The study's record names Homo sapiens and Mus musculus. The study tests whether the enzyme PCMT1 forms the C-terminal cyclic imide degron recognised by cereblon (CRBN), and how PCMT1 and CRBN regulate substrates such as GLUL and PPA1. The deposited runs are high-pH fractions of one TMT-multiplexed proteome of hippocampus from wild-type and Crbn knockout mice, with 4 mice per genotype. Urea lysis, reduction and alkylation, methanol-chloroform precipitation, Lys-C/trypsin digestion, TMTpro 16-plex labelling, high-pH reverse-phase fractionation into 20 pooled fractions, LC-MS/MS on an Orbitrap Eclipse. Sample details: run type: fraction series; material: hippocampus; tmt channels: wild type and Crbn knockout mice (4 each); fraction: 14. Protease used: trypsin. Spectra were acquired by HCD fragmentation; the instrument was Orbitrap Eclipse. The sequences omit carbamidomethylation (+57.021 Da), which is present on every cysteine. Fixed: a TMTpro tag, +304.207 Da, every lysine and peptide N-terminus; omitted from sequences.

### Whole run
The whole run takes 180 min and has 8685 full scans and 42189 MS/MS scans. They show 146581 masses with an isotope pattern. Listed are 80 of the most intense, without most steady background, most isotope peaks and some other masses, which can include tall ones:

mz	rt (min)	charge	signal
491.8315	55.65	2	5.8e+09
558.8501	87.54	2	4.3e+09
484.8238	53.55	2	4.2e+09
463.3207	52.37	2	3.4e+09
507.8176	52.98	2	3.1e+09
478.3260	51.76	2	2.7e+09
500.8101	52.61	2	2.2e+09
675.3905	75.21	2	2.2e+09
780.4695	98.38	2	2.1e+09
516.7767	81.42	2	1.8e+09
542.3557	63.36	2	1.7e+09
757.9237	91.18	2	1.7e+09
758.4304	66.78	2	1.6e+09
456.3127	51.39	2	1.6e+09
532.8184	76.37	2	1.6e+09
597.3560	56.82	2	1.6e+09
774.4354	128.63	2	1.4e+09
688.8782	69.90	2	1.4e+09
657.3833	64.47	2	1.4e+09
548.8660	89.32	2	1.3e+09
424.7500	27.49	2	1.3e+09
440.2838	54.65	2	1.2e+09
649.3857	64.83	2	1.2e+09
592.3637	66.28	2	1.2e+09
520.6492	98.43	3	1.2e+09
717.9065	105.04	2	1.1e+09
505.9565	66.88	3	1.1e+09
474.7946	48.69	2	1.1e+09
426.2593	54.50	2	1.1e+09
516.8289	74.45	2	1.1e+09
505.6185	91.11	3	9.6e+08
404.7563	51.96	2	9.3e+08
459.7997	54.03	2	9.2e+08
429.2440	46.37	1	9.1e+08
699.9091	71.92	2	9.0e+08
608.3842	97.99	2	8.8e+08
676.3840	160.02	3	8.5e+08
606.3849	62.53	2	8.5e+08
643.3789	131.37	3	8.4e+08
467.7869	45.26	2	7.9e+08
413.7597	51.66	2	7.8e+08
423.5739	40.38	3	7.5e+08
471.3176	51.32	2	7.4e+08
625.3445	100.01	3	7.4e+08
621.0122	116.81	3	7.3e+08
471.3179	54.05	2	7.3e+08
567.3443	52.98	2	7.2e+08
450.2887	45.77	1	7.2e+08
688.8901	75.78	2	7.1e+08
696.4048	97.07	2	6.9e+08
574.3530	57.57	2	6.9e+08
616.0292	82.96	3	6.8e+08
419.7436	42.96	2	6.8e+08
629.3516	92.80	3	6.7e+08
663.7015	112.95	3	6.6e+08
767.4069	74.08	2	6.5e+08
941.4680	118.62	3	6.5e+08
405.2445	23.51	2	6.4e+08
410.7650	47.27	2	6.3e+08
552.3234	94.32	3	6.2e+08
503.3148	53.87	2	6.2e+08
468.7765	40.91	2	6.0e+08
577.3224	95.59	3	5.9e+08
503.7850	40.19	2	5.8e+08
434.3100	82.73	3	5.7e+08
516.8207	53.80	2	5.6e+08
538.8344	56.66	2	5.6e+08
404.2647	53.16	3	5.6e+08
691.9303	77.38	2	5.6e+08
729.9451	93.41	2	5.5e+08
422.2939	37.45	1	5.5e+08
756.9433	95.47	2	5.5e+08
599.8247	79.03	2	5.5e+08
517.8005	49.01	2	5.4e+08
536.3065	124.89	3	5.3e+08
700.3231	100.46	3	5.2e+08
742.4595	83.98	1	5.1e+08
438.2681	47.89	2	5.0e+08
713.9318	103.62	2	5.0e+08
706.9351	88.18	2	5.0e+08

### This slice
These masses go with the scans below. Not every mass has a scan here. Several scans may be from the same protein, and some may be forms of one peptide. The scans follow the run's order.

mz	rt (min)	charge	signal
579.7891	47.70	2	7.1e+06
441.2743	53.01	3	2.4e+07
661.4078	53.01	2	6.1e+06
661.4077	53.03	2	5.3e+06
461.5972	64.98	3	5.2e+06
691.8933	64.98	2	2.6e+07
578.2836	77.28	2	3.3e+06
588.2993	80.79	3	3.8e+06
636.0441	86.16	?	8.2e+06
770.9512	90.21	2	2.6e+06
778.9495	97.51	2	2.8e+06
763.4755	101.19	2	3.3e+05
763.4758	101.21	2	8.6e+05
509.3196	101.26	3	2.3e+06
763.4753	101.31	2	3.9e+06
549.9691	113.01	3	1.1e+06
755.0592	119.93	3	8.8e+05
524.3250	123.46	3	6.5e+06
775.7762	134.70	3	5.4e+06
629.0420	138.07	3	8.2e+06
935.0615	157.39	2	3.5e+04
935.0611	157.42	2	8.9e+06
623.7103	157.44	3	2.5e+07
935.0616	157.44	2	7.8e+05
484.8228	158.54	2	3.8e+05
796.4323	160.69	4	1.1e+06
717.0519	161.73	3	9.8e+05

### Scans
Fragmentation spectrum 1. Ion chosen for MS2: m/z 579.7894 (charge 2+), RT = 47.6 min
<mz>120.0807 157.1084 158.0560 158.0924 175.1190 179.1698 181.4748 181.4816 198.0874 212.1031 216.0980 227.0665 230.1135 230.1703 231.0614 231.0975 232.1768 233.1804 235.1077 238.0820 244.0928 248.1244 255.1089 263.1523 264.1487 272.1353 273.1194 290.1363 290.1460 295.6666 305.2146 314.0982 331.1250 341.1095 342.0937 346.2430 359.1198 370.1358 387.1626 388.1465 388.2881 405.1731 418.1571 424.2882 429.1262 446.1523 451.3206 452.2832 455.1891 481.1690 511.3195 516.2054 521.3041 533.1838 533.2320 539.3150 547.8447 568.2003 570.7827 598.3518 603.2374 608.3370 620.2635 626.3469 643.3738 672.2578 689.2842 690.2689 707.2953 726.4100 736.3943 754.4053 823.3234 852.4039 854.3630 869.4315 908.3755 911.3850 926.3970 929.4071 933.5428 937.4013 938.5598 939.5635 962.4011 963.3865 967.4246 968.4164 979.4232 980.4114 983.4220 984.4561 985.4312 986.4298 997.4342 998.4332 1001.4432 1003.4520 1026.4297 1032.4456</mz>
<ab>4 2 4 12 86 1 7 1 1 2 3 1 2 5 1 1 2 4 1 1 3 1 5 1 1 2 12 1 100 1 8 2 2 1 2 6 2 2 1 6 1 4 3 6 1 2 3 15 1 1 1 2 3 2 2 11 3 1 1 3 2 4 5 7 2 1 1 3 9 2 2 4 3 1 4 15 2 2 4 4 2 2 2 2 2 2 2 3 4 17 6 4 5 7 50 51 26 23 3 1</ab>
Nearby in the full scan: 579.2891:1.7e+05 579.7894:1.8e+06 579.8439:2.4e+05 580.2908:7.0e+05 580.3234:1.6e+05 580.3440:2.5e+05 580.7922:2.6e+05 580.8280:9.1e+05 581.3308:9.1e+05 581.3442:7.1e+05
Interpretation: FSSQDDR
Match probability: 0.99
Peak annotations:
  120.08 F immonium
  157.11 y1-H2O
  158.09 y1-NH3
  175.12 y1
  198.09 internal-SQ-H2O
  216.10 internal-SQ
  231.06 internal-DD
  244.09 internal-QD
  272.14 y2-H2O
  273.12 y2-NH3
  290.15 y2
  305.21 intact tag
  331.13 internal-SQD
  359.12 internal-QDD
  387.16 y3-H2O
  388.15 y3-NH3
  405.17 y3
  418.16 internal-SSQD
  424.29 a1
  446.15 internal-SQDD
  452.28 b1
  511.32 a2
  516.21 y4-NH3
  521.30 b2-H2O
  533.23 y4
  539.32 b2
  570.78 precursor-H2O^2
  598.35 a3
  603.24 y5-NH3
  608.34 b3-H2O
  620.26 y5
  626.35 b3
  689.28 y6-H2O
  690.27 y6-NH3
  707.30 y6
  726.41 a4
  736.39 b4-H2O
  754.41 b4
  852.40 b5-NH3
  869.43 b5
  967.42 b6-NH3
  984.46 b6

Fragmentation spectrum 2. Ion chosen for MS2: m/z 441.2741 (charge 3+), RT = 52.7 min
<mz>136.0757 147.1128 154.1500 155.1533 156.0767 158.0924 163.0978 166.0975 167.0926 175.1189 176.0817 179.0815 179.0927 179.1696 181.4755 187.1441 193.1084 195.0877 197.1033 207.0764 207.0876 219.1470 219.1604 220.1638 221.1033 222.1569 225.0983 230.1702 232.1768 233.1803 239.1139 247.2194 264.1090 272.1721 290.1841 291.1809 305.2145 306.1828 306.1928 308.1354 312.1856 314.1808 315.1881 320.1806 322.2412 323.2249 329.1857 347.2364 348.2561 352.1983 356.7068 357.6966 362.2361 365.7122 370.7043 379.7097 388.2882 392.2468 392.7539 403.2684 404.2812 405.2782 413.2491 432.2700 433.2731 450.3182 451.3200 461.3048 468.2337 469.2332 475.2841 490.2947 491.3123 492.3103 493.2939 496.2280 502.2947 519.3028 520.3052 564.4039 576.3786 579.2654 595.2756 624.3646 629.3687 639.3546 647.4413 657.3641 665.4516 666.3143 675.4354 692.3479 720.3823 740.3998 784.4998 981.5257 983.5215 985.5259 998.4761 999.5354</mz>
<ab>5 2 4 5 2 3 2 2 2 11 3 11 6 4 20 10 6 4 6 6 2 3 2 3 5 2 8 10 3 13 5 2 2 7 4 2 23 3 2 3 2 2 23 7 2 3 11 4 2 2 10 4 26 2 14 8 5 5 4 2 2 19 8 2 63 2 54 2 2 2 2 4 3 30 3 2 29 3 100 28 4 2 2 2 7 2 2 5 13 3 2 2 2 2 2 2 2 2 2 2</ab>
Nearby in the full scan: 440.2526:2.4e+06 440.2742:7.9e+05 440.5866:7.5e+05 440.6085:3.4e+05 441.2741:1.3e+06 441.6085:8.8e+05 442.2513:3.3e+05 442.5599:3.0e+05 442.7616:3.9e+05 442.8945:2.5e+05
Interpretation: GASHTLK
Match probability: 0.90
Other candidates: GASHTIK - 0.05
The I/L forms fit the peaks equally well.
Peak annotations for the leading candidate:
  197.10 internal-SH-CO
  207.09 internal-SH-H2O
  221.10 internal-HT-H2O
  225.10 internal-SH
  239.11 internal-HT
  305.21 intact tag
  320.18 b4-H2O^2
  329.19 b4^2
  352.20 internal-HTL
  362.24 b1
  370.70 b5-H2O^2
  379.71 b5^2
  392.75 y4-H2O^2
  405.28 a2
  433.27 b2
  451.32 y1
  492.31 a3
  502.29 b3-H2O
  520.31 b3
  564.40 y2
  629.37 a4
  639.35 b4-H2O
  647.44 y3-H2O
  657.36 b4
  665.45 y3
  740.40 b5-H2O
  784.50 y4-H2O

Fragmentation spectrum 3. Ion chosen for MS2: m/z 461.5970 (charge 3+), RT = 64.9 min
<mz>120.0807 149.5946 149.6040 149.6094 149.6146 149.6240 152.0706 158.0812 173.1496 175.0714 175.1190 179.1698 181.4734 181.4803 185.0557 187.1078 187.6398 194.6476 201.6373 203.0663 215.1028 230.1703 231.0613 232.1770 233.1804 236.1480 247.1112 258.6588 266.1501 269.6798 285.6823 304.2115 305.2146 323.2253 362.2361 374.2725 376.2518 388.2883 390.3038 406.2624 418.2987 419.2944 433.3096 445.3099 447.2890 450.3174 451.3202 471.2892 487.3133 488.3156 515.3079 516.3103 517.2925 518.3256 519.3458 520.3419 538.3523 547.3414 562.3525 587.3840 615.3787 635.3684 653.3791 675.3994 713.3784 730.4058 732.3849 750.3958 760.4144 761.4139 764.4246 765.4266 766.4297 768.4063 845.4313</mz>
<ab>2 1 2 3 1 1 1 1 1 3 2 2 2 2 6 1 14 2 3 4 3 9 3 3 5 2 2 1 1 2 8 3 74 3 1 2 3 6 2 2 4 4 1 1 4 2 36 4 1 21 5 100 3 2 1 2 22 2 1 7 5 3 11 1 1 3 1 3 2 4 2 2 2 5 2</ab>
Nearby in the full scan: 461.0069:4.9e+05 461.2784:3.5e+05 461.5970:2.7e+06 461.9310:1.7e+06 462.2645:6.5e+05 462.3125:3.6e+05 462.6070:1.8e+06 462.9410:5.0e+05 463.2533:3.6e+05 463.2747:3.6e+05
Interpretation: PNVDDSK
Match probability: 0.98
Peak annotations:
  175.07 internal-DS-CO
  185.06 internal-DS-H2O
  187.11 internal-VD-CO
  203.07 internal-DS
  215.10 internal-VD
  231.06 internal-DD
  269.68 y2^2
  305.21 intact tag
  374.27 a1
  433.31 y1-H2O
  451.32 y1
  488.32 a2
  516.31 b2
  520.34 y2-H2O
  538.35 y2
  587.38 a3
  615.38 b3
  635.37 y3-H2O
  653.38 y3
  713.38 b4-NH3
  730.41 b4
  750.40 y4-H2O
  768.41 y4
  845.43 b5

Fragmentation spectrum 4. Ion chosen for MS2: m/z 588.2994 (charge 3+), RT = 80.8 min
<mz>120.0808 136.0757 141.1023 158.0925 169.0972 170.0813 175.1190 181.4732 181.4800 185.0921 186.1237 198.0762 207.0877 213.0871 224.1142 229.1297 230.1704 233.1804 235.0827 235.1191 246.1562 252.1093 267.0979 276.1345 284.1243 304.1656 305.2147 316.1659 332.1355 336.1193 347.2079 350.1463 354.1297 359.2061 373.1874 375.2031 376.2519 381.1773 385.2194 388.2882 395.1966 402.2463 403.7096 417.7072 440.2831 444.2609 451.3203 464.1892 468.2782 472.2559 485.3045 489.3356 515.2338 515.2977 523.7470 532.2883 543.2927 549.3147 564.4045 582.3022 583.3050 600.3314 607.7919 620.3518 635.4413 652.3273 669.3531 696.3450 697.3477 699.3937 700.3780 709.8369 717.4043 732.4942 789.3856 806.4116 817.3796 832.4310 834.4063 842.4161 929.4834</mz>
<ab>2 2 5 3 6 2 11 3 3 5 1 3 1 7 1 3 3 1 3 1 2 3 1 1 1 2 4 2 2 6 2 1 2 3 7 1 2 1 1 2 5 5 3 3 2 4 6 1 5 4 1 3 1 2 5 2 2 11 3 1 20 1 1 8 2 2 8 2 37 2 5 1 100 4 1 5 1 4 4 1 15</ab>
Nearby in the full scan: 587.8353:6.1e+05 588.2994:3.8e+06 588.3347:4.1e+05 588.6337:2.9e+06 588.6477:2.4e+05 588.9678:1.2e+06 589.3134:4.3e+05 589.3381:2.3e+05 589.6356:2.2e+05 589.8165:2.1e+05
Interpretation: YDNHPDPAFGVAR
Match probability: 0.99
Peak annotations:
  120.08 F immonium
  136.08 Y immonium
  141.10 internal-PA-CO
  158.09 y1-NH3
  169.10 internal-PA
  175.12 y1
  185.09 internal-PD-CO
  213.09 internal-PD
  224.11 internal-NH-CO
  229.13 y2-NH3
  235.12 internal-HP
  246.16 y2
  252.11 internal-NH
  276.13 internal-AFG
  284.12 internal-DPA
  304.17 internal-FGV
  305.21 intact tag
  316.17 internal-PAF
  350.15 internal-HPD
  359.21 y7^2
  373.19 internal-PAFG
  375.20 internal-AFGV
  381.18 internal-PDPA
  385.22 y4-NH3
  402.25 y4
  417.71 b4^2
  440.28 a1
  464.19 internal-DNHP
  468.28 b1
  472.26 internal-PAFGV
  515.23 b6-NH3^2
  523.75 b6^2
  532.29 y5-NH3
  543.29 internal-PAFGVA
  549.31 y5
  583.31 b2
  607.79 b8^2
  620.35 y6
  669.35 a3
  697.35 b3
  700.38 y7-NH3
  709.84 b10^2
  717.40 y7
  806.41 a4
  817.38 b4-NH3
  832.43 y8
  834.41 b4
  929.48 y9

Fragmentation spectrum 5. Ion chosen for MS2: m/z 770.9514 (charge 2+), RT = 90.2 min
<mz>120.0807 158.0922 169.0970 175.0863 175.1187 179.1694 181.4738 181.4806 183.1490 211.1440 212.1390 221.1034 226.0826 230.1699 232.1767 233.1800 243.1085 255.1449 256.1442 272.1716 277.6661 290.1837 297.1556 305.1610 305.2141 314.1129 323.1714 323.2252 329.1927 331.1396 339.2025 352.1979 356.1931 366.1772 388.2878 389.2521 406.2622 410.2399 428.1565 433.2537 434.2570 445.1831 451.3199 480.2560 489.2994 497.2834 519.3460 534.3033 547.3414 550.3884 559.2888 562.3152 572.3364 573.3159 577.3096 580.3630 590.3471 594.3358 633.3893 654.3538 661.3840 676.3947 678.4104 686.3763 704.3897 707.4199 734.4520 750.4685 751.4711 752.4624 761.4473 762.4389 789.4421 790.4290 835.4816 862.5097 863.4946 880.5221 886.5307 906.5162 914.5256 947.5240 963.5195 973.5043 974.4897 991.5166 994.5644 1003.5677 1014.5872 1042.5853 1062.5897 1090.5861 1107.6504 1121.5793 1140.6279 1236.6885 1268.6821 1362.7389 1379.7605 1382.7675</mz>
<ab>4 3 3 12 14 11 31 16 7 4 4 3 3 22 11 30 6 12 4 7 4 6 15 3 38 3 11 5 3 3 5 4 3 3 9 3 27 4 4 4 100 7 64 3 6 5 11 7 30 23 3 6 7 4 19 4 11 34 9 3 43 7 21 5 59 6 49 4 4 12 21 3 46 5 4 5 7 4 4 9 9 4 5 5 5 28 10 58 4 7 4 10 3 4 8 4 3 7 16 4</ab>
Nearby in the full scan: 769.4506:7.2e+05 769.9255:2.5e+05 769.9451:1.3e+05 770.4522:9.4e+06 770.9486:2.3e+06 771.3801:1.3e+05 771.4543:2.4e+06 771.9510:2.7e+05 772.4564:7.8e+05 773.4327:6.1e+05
Interpretation: EINQW[Oxidation]VK
Match probability: 0.90
Peak annotations:
  305.21 intact tag
  356.19 internal-INQ
  406.26 a1
  434.26 b1
  445.18 internal-NQW[Oxidation]
  451.32 y1
  519.35 a2
  547.34 b2
  550.39 y2
  633.39 a3
  661.38 b3
  734.45 y3-H2O
  752.46 y3
  761.45 a4
  762.44 precursor-NH3^2
  789.44 b4
  862.51 y4-H2O
  863.49 y4-NH3
  880.52 y4
  963.52 a5
  973.50 b5-H2O
  974.49 b5-NH3
  991.52 b5
  994.56 y5
  1062.59 a6
  1090.59 b6
  1107.65 y6

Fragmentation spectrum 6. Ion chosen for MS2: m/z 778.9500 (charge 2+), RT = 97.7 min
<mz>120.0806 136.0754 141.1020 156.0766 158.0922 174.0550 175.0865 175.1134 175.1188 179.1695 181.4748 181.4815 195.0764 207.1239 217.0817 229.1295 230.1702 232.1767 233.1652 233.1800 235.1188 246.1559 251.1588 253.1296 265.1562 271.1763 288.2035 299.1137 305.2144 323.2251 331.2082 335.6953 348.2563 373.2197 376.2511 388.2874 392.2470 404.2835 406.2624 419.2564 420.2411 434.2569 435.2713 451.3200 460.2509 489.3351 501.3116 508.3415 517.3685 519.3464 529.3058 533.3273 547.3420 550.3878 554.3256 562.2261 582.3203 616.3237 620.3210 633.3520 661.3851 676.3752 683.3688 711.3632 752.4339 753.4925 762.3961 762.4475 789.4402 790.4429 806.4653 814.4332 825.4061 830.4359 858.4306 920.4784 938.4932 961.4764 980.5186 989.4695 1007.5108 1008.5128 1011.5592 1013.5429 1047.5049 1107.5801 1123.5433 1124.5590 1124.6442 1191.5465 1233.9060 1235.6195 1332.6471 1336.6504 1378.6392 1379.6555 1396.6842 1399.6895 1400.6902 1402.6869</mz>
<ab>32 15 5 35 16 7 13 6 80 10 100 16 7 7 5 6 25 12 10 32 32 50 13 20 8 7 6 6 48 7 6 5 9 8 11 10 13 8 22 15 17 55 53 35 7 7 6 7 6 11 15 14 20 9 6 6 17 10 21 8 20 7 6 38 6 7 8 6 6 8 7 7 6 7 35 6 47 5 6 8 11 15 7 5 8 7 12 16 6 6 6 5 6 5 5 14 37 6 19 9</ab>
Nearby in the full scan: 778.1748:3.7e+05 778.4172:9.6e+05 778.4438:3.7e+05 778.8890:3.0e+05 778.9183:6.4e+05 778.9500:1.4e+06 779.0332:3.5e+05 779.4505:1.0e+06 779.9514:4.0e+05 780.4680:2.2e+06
Interpretation: EINQW[Dioxidation]VK
Match probability: 0.40
Peak annotations:
  305.21 intact tag
  406.26 a1
  434.26 b1
  451.32 y1
  519.35 a2
  547.34 b2
  550.39 y2
  661.39 b3
  789.44 b4
  1007.51 b5

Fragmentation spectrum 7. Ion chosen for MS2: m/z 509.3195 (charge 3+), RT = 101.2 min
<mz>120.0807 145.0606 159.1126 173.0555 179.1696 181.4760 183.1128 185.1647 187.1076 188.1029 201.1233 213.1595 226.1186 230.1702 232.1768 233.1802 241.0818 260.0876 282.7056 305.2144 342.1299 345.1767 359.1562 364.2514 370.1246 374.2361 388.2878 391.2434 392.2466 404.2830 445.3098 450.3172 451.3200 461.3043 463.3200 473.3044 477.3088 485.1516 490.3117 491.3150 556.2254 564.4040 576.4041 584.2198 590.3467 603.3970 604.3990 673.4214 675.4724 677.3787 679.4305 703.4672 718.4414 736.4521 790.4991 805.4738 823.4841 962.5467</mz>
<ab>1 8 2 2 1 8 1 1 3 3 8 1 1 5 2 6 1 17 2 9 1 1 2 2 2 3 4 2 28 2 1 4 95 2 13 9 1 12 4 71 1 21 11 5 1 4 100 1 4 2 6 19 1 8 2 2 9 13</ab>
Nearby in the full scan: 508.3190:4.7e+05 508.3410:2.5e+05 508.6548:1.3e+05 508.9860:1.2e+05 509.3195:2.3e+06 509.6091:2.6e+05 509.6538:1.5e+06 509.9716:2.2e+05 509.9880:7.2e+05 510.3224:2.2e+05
Interpretation: SVLVSGDIK
Match probability: 0.99
Peak annotations:
  145.06 internal-SG
  159.11 internal-VS-CO
  173.06 internal-GD
  185.16 internal-VL-CO
  187.11 internal-VS
  213.16 internal-VL
  260.09 internal-SGD
  282.71 y2^2
  305.21 intact tag
  359.16 internal-VSGD
  364.25 a1
  392.25 b1
  451.32 y1
  463.32 a2
  473.30 b2-H2O
  491.32 b2
  564.40 y2
  576.40 a3
  604.40 b3
  675.47 a4
  679.43 y3
  703.47 b4
  718.44 y4-H2O
  736.45 y4
  790.50 b5
  805.47 y5-H2O
  823.48 y5
  962.55 b7

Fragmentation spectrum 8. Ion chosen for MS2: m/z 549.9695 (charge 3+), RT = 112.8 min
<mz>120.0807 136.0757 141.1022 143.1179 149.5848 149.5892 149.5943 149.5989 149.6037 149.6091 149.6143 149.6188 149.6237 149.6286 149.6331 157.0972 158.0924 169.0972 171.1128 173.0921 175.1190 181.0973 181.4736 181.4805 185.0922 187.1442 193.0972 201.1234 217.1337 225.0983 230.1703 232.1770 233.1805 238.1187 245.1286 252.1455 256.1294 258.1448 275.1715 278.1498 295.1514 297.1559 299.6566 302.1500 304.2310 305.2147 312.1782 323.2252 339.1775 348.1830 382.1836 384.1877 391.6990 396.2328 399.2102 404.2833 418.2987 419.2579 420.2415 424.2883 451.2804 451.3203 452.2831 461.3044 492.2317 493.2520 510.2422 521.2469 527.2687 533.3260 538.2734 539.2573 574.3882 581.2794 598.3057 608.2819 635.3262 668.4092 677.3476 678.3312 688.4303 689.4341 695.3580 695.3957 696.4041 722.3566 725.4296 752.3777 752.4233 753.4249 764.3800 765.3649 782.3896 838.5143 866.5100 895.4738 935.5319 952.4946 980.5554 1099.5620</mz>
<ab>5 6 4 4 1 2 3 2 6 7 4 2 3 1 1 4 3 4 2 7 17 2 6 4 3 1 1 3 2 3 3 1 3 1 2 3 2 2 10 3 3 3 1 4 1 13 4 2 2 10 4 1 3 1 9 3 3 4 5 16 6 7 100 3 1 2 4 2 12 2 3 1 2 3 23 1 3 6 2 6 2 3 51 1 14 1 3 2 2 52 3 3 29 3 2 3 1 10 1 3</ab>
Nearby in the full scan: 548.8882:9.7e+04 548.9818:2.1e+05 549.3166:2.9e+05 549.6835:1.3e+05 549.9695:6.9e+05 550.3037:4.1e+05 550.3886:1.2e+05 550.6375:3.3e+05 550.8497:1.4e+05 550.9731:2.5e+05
Interpretation: FPFGISPAQSHR
Match probability: 0.99
Peak annotations:
  120.08 F immonium
  141.10 internal-PA-CO
  143.12 internal-GI-CO
  157.10 internal-SP-CO
  158.09 y1-NH3
  169.10 internal-PA
  171.11 internal-GI
  175.12 y1
  185.09 internal-SP
  201.12 internal-IS
  217.13 internal-PF-CO
  225.10 internal-SH
  238.12 internal-SPA-H2O
  245.13 internal-PF
  256.13 internal-SPA
  258.14 internal-GIS
  295.15 y2-NH3
  297.16 internal-PAQ
  299.66 y5^2
  302.15 internal-PFG
  305.21 intact tag
  312.18 y2
  339.18 y6-H2O^2
  348.18 y6^2
  382.18 y3-NH3
  384.19 internal-SPAQ
  391.70 y7^2
  399.21 y3
  424.29 a1
  452.28 b1
  510.24 y4-NH3
  521.25 internal-PAQSH
  527.27 y4
  581.28 y5-NH3
  598.31 y5
  668.41 a3
  677.35 y6-H2O
  678.33 y6-NH3
  695.36 y6
  696.40 b3
  725.43 a4
  753.42 b4
  764.38 y7-H2O
  765.36 y7-NH3
  782.39 y7
  838.51 a5
  866.51 b5
  895.47 y8
  935.53 b6-H2O
  952.49 y9
  1099.56 y10

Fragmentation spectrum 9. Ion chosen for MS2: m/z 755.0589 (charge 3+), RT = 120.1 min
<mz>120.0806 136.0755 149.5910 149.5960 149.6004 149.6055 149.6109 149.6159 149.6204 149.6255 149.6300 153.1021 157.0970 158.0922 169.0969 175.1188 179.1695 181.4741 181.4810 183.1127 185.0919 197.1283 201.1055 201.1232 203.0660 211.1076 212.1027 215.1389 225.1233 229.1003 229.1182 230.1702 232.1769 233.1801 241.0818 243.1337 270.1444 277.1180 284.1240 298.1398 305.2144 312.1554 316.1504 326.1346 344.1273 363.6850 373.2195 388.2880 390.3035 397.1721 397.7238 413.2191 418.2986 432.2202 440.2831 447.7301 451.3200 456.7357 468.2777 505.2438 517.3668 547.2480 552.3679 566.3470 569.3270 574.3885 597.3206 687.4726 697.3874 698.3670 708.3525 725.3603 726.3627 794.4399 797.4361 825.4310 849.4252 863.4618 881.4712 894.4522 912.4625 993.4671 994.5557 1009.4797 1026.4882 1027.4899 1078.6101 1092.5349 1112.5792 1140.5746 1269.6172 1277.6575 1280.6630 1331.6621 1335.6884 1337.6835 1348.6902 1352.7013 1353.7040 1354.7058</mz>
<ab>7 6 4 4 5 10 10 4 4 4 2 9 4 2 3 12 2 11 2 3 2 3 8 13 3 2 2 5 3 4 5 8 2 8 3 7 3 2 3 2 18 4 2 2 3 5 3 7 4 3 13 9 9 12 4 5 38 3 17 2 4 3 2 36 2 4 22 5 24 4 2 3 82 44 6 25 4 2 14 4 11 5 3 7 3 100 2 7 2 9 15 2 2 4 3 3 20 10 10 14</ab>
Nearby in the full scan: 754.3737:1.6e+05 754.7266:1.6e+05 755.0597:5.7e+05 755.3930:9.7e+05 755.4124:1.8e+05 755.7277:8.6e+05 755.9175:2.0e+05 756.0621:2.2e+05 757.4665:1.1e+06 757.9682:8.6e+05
Interpretation: YEEVSDIELSPMDK
Match probability: 0.99
Peak annotations:
  136.08 Y immonium
  157.10 internal-SP-CO
  183.11 internal-LS-H2O
  185.09 internal-SP
  201.11 internal-PM-CO
  201.12 internal-LS
  203.07 internal-SD
  211.11 internal-EV-H2O
  215.14 internal-IE-CO
  225.12 internal-IE-H2O
  229.10 internal-PM
  229.12 internal-EV
  243.13 internal-IE
  298.14 internal-EVS-H2O
  305.21 intact tag
  316.15 internal-EVS
  344.13 internal-PMD
  397.72 y4^2
  440.28 a1
  451.32 y1
  468.28 b1
  566.35 y2
  569.33 a2
  597.32 b2
  697.39 y3
  698.37 a3
  708.35 b3-H2O
  726.36 b3
  794.44 y4
  797.44 a4
  825.43 b4
  863.46 y5-H2O
  881.47 y5
  894.45 b5-H2O
  912.46 b5
  994.56 y6
  1009.48 b6-H2O
  1027.49 b6
  1112.58 a7
  1140.57 b7
  1269.62 b8

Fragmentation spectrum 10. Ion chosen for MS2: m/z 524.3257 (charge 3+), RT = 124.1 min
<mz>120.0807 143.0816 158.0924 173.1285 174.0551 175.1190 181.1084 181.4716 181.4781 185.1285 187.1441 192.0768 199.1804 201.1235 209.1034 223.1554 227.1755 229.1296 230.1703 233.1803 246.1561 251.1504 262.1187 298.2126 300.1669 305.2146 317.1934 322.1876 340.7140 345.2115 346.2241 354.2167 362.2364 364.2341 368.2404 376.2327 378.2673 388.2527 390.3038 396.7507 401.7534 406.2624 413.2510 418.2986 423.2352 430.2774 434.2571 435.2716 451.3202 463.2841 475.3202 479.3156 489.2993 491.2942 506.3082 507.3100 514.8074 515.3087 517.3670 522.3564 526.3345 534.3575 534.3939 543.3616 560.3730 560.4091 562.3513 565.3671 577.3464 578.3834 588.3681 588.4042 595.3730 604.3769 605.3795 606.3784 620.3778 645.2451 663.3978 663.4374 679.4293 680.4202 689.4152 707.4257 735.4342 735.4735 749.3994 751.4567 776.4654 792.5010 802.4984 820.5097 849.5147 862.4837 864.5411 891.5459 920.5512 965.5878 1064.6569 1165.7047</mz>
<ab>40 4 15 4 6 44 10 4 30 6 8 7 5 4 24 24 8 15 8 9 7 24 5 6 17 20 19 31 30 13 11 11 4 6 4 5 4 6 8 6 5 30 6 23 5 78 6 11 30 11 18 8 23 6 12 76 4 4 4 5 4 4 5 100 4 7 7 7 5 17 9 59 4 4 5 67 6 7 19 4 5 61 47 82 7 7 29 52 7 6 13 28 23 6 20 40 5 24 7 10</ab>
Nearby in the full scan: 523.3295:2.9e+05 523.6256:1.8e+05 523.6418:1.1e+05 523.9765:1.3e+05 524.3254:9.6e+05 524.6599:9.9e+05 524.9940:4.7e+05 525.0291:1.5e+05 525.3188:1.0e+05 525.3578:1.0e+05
Interpretation: TTVTLAHLLAAR
Match probability: 0.99
Peak annotations:
  143.08 internal-AA
  158.09 y1-NH3
  173.13 internal-TV-CO
  175.12 y1
  181.11 internal-AH-CO
  185.13 internal-LA
  199.18 internal-LL-CO
  201.12 internal-TV
  209.10 internal-AH
  223.16 internal-HL-CO
  227.18 internal-LL
  229.13 y2-NH3
  246.16 y2
  251.15 internal-HL
  298.21 internal-LLA
  300.17 y3-NH3
  305.21 intact tag
  317.19 y3
  322.19 internal-LAH
  340.71 y6^2
  364.23 internal-HLL
  376.23 y7^2
  378.27 a1
  406.26 b1
  413.25 y4-NH3
  423.24 internal-TLAH
  430.28 y4
  435.27 internal-LAHL
  479.32 a2
  489.30 b2-H2O
  507.31 b2
  514.81 b7^2
  515.31 b7^2 M+1
  526.33 y5-NH3
  543.36 y5
  578.38 a3
  588.37 b3-H2O
  606.38 b3
  679.43 a4
  680.42 y6
  689.42 b4-H2O
  707.43 b4
  751.46 y7
  802.50 b5-H2O
  820.51 b5
  864.54 y8
  891.55 b6
  965.59 y9
  1064.66 y10
  1165.70 y11

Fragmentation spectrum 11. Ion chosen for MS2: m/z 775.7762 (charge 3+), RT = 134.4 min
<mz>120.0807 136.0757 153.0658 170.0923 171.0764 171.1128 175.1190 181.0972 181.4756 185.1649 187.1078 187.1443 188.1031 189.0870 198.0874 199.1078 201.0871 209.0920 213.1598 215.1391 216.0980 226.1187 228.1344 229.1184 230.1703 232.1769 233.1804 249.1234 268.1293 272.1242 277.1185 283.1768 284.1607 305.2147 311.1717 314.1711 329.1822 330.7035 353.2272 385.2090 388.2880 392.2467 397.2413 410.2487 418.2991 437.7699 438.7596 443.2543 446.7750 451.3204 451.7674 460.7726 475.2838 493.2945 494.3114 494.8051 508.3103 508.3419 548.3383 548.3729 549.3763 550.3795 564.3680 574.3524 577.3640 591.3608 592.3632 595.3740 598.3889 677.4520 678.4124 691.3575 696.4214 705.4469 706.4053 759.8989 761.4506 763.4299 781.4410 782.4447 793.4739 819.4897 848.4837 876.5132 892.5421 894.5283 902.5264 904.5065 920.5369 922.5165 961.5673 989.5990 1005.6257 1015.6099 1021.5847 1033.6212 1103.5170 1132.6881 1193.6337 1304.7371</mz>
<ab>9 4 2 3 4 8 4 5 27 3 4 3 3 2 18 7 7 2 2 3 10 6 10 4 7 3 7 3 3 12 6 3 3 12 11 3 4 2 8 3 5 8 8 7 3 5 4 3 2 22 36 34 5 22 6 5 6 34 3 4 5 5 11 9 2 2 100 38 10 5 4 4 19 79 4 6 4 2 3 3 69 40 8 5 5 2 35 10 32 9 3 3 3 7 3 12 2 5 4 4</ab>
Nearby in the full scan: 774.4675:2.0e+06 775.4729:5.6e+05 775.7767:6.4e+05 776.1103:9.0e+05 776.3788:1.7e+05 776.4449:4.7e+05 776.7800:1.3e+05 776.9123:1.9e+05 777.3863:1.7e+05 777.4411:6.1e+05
Interpretation: STVINTLVGDVEPTSGK
Match probability: 0.99
Peak annotations:
  171.08 internal-TS-H2O
  171.11 internal-PT-CO
  181.10 internal-PT-H2O
  185.16 internal-VI-CO
  187.14 internal-TL-CO
  188.10 internal-NT-CO
  189.09 internal-TS
  198.09 internal-NT-H2O
  199.11 internal-PT
  213.16 internal-VI
  215.14 internal-TL
  216.10 internal-NT
  228.13 internal-IN
  229.12 internal-VE
  272.12 internal-VGD
  305.21 intact tag
  311.17 internal-INT-H2O
  329.18 internal-INT
  385.21 internal-LVGD
  392.25 b1
  397.24 y5^2
  451.32 y1
  475.28 b2-H2O
  493.29 b2
  508.34 y2
  564.37 a3
  574.35 b3-H2O
  577.36 y3-H2O
  592.36 b3
  595.37 y3
  677.45 a4
  678.41 y4-H2O
  696.42 y4
  705.45 b4
  793.47 y5
  819.49 b5
  892.54 a6
  902.53 b6-H2O
  904.51 y6-H2O
  920.54 b6
  922.52 y6
  1005.63 a7
  1015.61 b7-H2O
  1021.58 y7
  1033.62 b7
  1132.69 b8
  1193.63 y9
  1304.74 b10

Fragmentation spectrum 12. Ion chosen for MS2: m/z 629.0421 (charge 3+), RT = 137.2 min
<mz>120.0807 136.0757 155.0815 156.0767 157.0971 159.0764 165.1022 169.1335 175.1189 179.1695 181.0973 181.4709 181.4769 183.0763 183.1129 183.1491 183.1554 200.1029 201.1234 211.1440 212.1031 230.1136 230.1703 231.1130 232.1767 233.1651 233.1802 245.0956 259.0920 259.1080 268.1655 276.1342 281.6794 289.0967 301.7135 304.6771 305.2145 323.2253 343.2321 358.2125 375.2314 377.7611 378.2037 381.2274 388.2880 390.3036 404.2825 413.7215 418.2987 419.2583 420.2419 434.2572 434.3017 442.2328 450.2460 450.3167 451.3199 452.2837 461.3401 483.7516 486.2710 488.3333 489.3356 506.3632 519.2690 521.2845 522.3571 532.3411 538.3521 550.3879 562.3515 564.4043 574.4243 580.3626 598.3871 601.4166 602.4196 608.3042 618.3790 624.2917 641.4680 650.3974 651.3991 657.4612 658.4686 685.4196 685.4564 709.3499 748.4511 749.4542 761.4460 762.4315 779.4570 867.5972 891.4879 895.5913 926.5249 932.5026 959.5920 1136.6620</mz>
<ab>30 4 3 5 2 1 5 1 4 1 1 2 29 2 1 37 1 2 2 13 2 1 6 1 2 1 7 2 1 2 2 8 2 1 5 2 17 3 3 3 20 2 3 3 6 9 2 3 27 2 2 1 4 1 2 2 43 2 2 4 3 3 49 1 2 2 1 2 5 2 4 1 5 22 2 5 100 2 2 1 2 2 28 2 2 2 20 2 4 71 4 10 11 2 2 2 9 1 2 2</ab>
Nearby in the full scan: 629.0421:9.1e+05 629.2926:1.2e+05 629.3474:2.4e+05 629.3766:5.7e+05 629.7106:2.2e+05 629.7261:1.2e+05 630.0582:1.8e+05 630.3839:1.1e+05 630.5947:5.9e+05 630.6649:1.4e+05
Interpretation: IALM[Oxidation]PLFQAEK
Match probability: 0.99
Peak annotations:
  120.08 F immonium
  183.15 internal-PL-CO
  200.10 internal-QA
  211.14 internal-PL
  245.10 internal-M[Oxidation]P
  276.13 internal-FQ
  281.68 y2-H2O^2
  305.21 intact tag
  358.21 internal-PLF
  381.23 y4-H2O^2
  390.30 a1
  418.30 b1
  451.32 y1
  461.34 a2
  486.27 internal-PLFQ
  489.34 b2
  562.35 y2-H2O
  574.42 a3
  580.36 y2
  602.42 b3
  651.40 y3
  685.46 b4-CH4SO
  749.45 b4
  761.45 y4-H2O
  762.43 y4-NH3
  779.46 y4
  895.59 b6-CH4SO
  926.52 y5
  959.59 b6
  1136.66 y7

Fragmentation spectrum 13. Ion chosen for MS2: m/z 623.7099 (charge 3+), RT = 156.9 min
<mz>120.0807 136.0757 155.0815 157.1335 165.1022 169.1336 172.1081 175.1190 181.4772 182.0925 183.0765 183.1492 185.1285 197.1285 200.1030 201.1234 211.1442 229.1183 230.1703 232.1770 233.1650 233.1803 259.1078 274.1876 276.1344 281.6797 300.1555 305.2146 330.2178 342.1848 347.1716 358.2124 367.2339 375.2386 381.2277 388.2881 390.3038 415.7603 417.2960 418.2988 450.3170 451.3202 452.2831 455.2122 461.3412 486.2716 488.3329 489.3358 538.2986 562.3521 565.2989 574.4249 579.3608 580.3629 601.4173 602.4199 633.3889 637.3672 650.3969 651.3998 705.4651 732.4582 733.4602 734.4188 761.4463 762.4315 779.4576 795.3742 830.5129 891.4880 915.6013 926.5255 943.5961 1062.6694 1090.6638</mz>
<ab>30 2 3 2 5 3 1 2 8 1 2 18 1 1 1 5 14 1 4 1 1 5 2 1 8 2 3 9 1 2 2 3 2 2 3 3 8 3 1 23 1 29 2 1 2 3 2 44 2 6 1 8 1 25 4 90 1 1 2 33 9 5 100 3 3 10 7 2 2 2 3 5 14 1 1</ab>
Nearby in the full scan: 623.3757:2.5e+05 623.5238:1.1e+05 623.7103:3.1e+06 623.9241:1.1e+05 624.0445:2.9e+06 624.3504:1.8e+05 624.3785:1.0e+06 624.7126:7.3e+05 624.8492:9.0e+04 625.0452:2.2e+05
Relative to scan 12, the neutral mass is about 16.00 Da lighter. Recurring here: that scan's b1, b2, b3, y1, y2, y3, y4 and y5. Moved by the same mass: that scan's b4 to 733.46, b6 to 943.60.
Interpretation: IALMPLFQAEK
Match probability: 0.99
Peak annotations:
  120.08 F immonium
  157.13 internal-AL-CO
  172.11 internal-QA-CO
  183.15 internal-PL-CO
  185.13 internal-AL
  200.10 internal-QA
  211.14 internal-PL
  276.13 internal-FQ
  281.68 y2-H2O^2
  305.21 intact tag
  342.18 internal-LMP
  347.17 internal-FQA
  358.21 internal-PLF
  381.23 y4-H2O^2
  390.30 a1
  418.30 b1
  451.32 y1
  461.34 a2
  486.27 internal-PLFQ
  489.34 b2
  562.35 y2-H2O
  574.42 a3
  580.36 y2
  602.42 b3
  633.39 y3-H2O
  651.40 y3
  705.47 a4
  733.46 b4
  761.45 y4-H2O
  762.43 y4-NH3
  779.46 y4
  830.51 b5
  915.60 a6
  926.53 y5
  943.60 b6
  1062.67 a7
  1090.66 b7

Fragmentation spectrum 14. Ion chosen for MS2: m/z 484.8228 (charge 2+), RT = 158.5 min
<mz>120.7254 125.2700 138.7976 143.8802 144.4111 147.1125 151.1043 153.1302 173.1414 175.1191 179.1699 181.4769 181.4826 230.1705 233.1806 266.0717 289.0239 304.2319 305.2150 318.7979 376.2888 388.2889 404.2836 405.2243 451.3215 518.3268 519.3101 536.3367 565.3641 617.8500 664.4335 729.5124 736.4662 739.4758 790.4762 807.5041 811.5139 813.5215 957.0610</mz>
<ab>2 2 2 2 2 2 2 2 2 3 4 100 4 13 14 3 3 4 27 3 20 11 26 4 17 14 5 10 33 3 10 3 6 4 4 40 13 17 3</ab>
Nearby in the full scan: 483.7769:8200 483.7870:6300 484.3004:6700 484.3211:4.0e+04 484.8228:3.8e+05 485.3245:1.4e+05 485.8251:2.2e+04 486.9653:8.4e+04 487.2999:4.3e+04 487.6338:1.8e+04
Interpretation: not identified

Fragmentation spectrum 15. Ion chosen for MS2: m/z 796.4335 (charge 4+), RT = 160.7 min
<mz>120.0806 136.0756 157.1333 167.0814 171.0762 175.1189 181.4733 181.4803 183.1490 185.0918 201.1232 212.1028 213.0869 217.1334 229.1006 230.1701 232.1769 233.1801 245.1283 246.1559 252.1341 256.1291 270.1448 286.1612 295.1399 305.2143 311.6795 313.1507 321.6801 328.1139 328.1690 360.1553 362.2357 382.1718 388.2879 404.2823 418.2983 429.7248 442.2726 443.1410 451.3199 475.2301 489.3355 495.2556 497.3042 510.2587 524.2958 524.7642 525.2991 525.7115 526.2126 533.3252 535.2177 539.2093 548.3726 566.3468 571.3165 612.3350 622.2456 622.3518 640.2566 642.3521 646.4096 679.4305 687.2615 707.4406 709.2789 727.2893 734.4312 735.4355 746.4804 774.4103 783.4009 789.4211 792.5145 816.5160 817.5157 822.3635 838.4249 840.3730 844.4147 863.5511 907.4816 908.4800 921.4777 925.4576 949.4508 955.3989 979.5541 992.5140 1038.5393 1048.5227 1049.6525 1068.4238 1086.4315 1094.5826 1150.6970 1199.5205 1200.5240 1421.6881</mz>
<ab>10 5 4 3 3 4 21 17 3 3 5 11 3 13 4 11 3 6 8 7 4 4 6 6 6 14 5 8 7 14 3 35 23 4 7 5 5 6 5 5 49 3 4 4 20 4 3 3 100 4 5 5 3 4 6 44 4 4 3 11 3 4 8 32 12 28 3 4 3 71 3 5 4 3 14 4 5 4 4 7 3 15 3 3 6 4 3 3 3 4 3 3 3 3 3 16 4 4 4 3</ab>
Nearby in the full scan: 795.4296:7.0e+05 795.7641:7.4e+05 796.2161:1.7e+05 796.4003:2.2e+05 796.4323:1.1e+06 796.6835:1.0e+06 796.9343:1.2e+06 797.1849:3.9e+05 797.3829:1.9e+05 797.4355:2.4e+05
Interpretation: GYPLPFDPDDPNTSLVTSVAILDK
Match probability: 0.99
Peak annotations:
  120.08 F immonium
  136.08 Y immonium
  185.09 internal-DP-CO
  201.12 internal-SL
  212.10 internal-PN
  213.09 internal-DP
  217.13 internal-PF-CO
  245.13 internal-PF
  295.14 internal-PNT-H2O
  305.21 intact tag
  313.15 internal-PNT
  328.11 internal-DPD
  360.16 internal-PFD
  362.24 b1
  443.14 internal-DPDD
  451.32 y1
  497.30 a2
  525.30 b2
  539.21 internal-PDDPN
  566.35 y2
  612.34 internal-PNTSLV
  622.35 b3
  640.26 internal-PDDPNT
  679.43 y3
  687.26 internal-PFDPDD
  707.44 a4
  735.44 b4
  792.51 y4
  863.55 y5
  979.55 b6
  1049.65 y7
  1094.58 b7
  1150.70 y8
  1421.69 b10

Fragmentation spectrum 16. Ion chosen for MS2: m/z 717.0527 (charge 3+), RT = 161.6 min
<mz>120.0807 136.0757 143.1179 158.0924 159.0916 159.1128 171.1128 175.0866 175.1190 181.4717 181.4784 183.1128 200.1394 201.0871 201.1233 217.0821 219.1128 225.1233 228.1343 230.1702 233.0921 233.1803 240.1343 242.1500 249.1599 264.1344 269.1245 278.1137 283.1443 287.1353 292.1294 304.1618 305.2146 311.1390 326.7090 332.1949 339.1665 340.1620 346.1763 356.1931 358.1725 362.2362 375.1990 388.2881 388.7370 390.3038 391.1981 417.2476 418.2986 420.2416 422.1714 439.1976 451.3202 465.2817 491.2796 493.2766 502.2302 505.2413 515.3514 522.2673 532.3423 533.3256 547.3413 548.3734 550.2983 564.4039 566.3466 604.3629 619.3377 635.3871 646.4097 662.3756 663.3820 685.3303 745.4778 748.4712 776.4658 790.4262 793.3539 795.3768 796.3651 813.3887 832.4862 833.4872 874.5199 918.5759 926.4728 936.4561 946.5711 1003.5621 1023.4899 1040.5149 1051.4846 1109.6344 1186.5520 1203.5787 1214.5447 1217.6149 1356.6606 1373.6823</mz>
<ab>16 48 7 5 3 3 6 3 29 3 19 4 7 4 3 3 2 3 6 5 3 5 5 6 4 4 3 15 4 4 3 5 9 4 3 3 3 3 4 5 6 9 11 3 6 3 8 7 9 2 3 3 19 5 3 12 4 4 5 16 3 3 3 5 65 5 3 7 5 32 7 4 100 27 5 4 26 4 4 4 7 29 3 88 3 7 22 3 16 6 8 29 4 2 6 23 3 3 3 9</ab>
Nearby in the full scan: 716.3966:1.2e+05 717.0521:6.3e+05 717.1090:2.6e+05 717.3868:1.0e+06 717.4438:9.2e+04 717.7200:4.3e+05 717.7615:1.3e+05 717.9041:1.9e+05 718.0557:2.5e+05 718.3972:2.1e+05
Interpretation: GMGLLGLYNLQYFAER
Match probability: 0.99
Peak annotations:
  120.08 F immonium
  136.08 Y immonium
  143.12 internal-GL-CO
  158.09 y1-NH3
  171.11 internal-GL
  175.12 y1
  200.14 internal-NL-CO
  201.09 internal-AE
  219.11 internal-FA
  228.13 internal-NL
  242.15 internal-LQ
  264.13 internal-QY-CO
  278.11 internal-YN
  283.14 internal-YF-CO
  287.14 y2-NH3
  292.13 internal-QY
  304.16 y2
  305.21 intact tag
  311.14 internal-YF
  356.19 internal-NLQ
  358.17 y3-NH3
  362.24 b1
  375.20 y3
  391.20 internal-LYN
  439.20 internal-QYF
  465.28 a2
  493.28 b2
  505.24 y4-NH3
  522.27 y4
  550.30 b3
  635.39 a4
  663.38 b4
  685.33 y5
  748.47 a5
  776.47 b5
  795.38 y6-H2O
  796.37 y6-NH3
  813.39 y6
  833.49 b6
  918.58 a7
  926.47 y7
  946.57 b7
  1023.49 y8-NH3
  1040.51 y8
  1109.63 b8
  1186.55 y9-NH3
  1203.58 y9
  1356.66 y11-NH3
  1373.68 y11

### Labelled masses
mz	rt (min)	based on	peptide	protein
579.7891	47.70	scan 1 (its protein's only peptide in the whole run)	FSSQDDR	Pnisr (rests on one peptide)
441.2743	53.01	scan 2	GASHTLK	Serpinb1b (or a close relative)
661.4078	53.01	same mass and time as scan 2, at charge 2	GASHTLK	Serpinb1b (or a close relative)
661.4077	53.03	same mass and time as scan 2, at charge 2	GASHTLK	Serpinb1b (or a close relative)
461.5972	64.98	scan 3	PNVDDSK	Prdx2
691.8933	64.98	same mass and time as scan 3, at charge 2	PNVDDSK	Prdx2
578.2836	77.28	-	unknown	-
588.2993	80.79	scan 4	YDNHPDPAFGVAR	Trim9 (or a close relative)
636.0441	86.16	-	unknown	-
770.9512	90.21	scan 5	EINQW[Oxidation]VK	Serpinb1b (or a close relative)
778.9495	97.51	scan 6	EINQW[Dioxidation]VK (only a guess)	Serpinb1b (or a close relative), if the peptide is right
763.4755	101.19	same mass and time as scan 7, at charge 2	SVLVSGDIK	Fam98b
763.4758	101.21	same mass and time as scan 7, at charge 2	SVLVSGDIK	Fam98b
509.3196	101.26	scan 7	SVLVSGDIK	Fam98b
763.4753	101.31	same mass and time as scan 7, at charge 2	SVLVSGDIK	Fam98b
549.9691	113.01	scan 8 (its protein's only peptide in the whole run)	FPFGISPAQSHR	Arid1a (rests on one peptide)
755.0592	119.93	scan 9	YEEVSDIELSPMDK	Abca5
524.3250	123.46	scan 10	TTVTLAHLLAAR	Fam98b
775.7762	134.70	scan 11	STVINTLVGDVEPTSGK	Abca5
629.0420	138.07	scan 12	IALM[Oxidation]PLFQAEK	Ndufa13
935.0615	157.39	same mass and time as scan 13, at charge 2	IALMPLFQAEK	Ndufa13
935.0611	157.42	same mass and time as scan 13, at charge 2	IALMPLFQAEK	Ndufa13
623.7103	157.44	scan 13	IALMPLFQAEK	Ndufa13
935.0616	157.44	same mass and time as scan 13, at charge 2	IALMPLFQAEK	Ndufa13
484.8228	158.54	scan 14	unknown	-
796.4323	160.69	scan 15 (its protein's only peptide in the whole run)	GYPLPFDPDDPNTSLVTSVAILDK	Magi1 (rests on one peptide)
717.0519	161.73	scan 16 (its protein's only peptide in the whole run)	GMGLLGLYNLQYFAER	Elmod1 (rests on one peptide)

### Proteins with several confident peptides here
- Scans 2 and 5: 2 peptides of Leukocyte elastase inhibitor B (Serpinb1b, Q8VHP7). These scans cover residues 81-87 and 131-137 of its 382 residues. Each could also come from a close relative. Scan 6 may belong here too.
- Scans 7 and 10: 2 peptides of Protein FAM98B (Fam98b, Q80VD1). These scans cover residues 96-104 and 264-275 of its 429 residues.
- Scans 9 and 11: 2 peptides of Cholesterol transporter ABCA5 (Abca5, Q8K448). These scans cover residues 58-71 and 1340-1356 of its 1642 residues.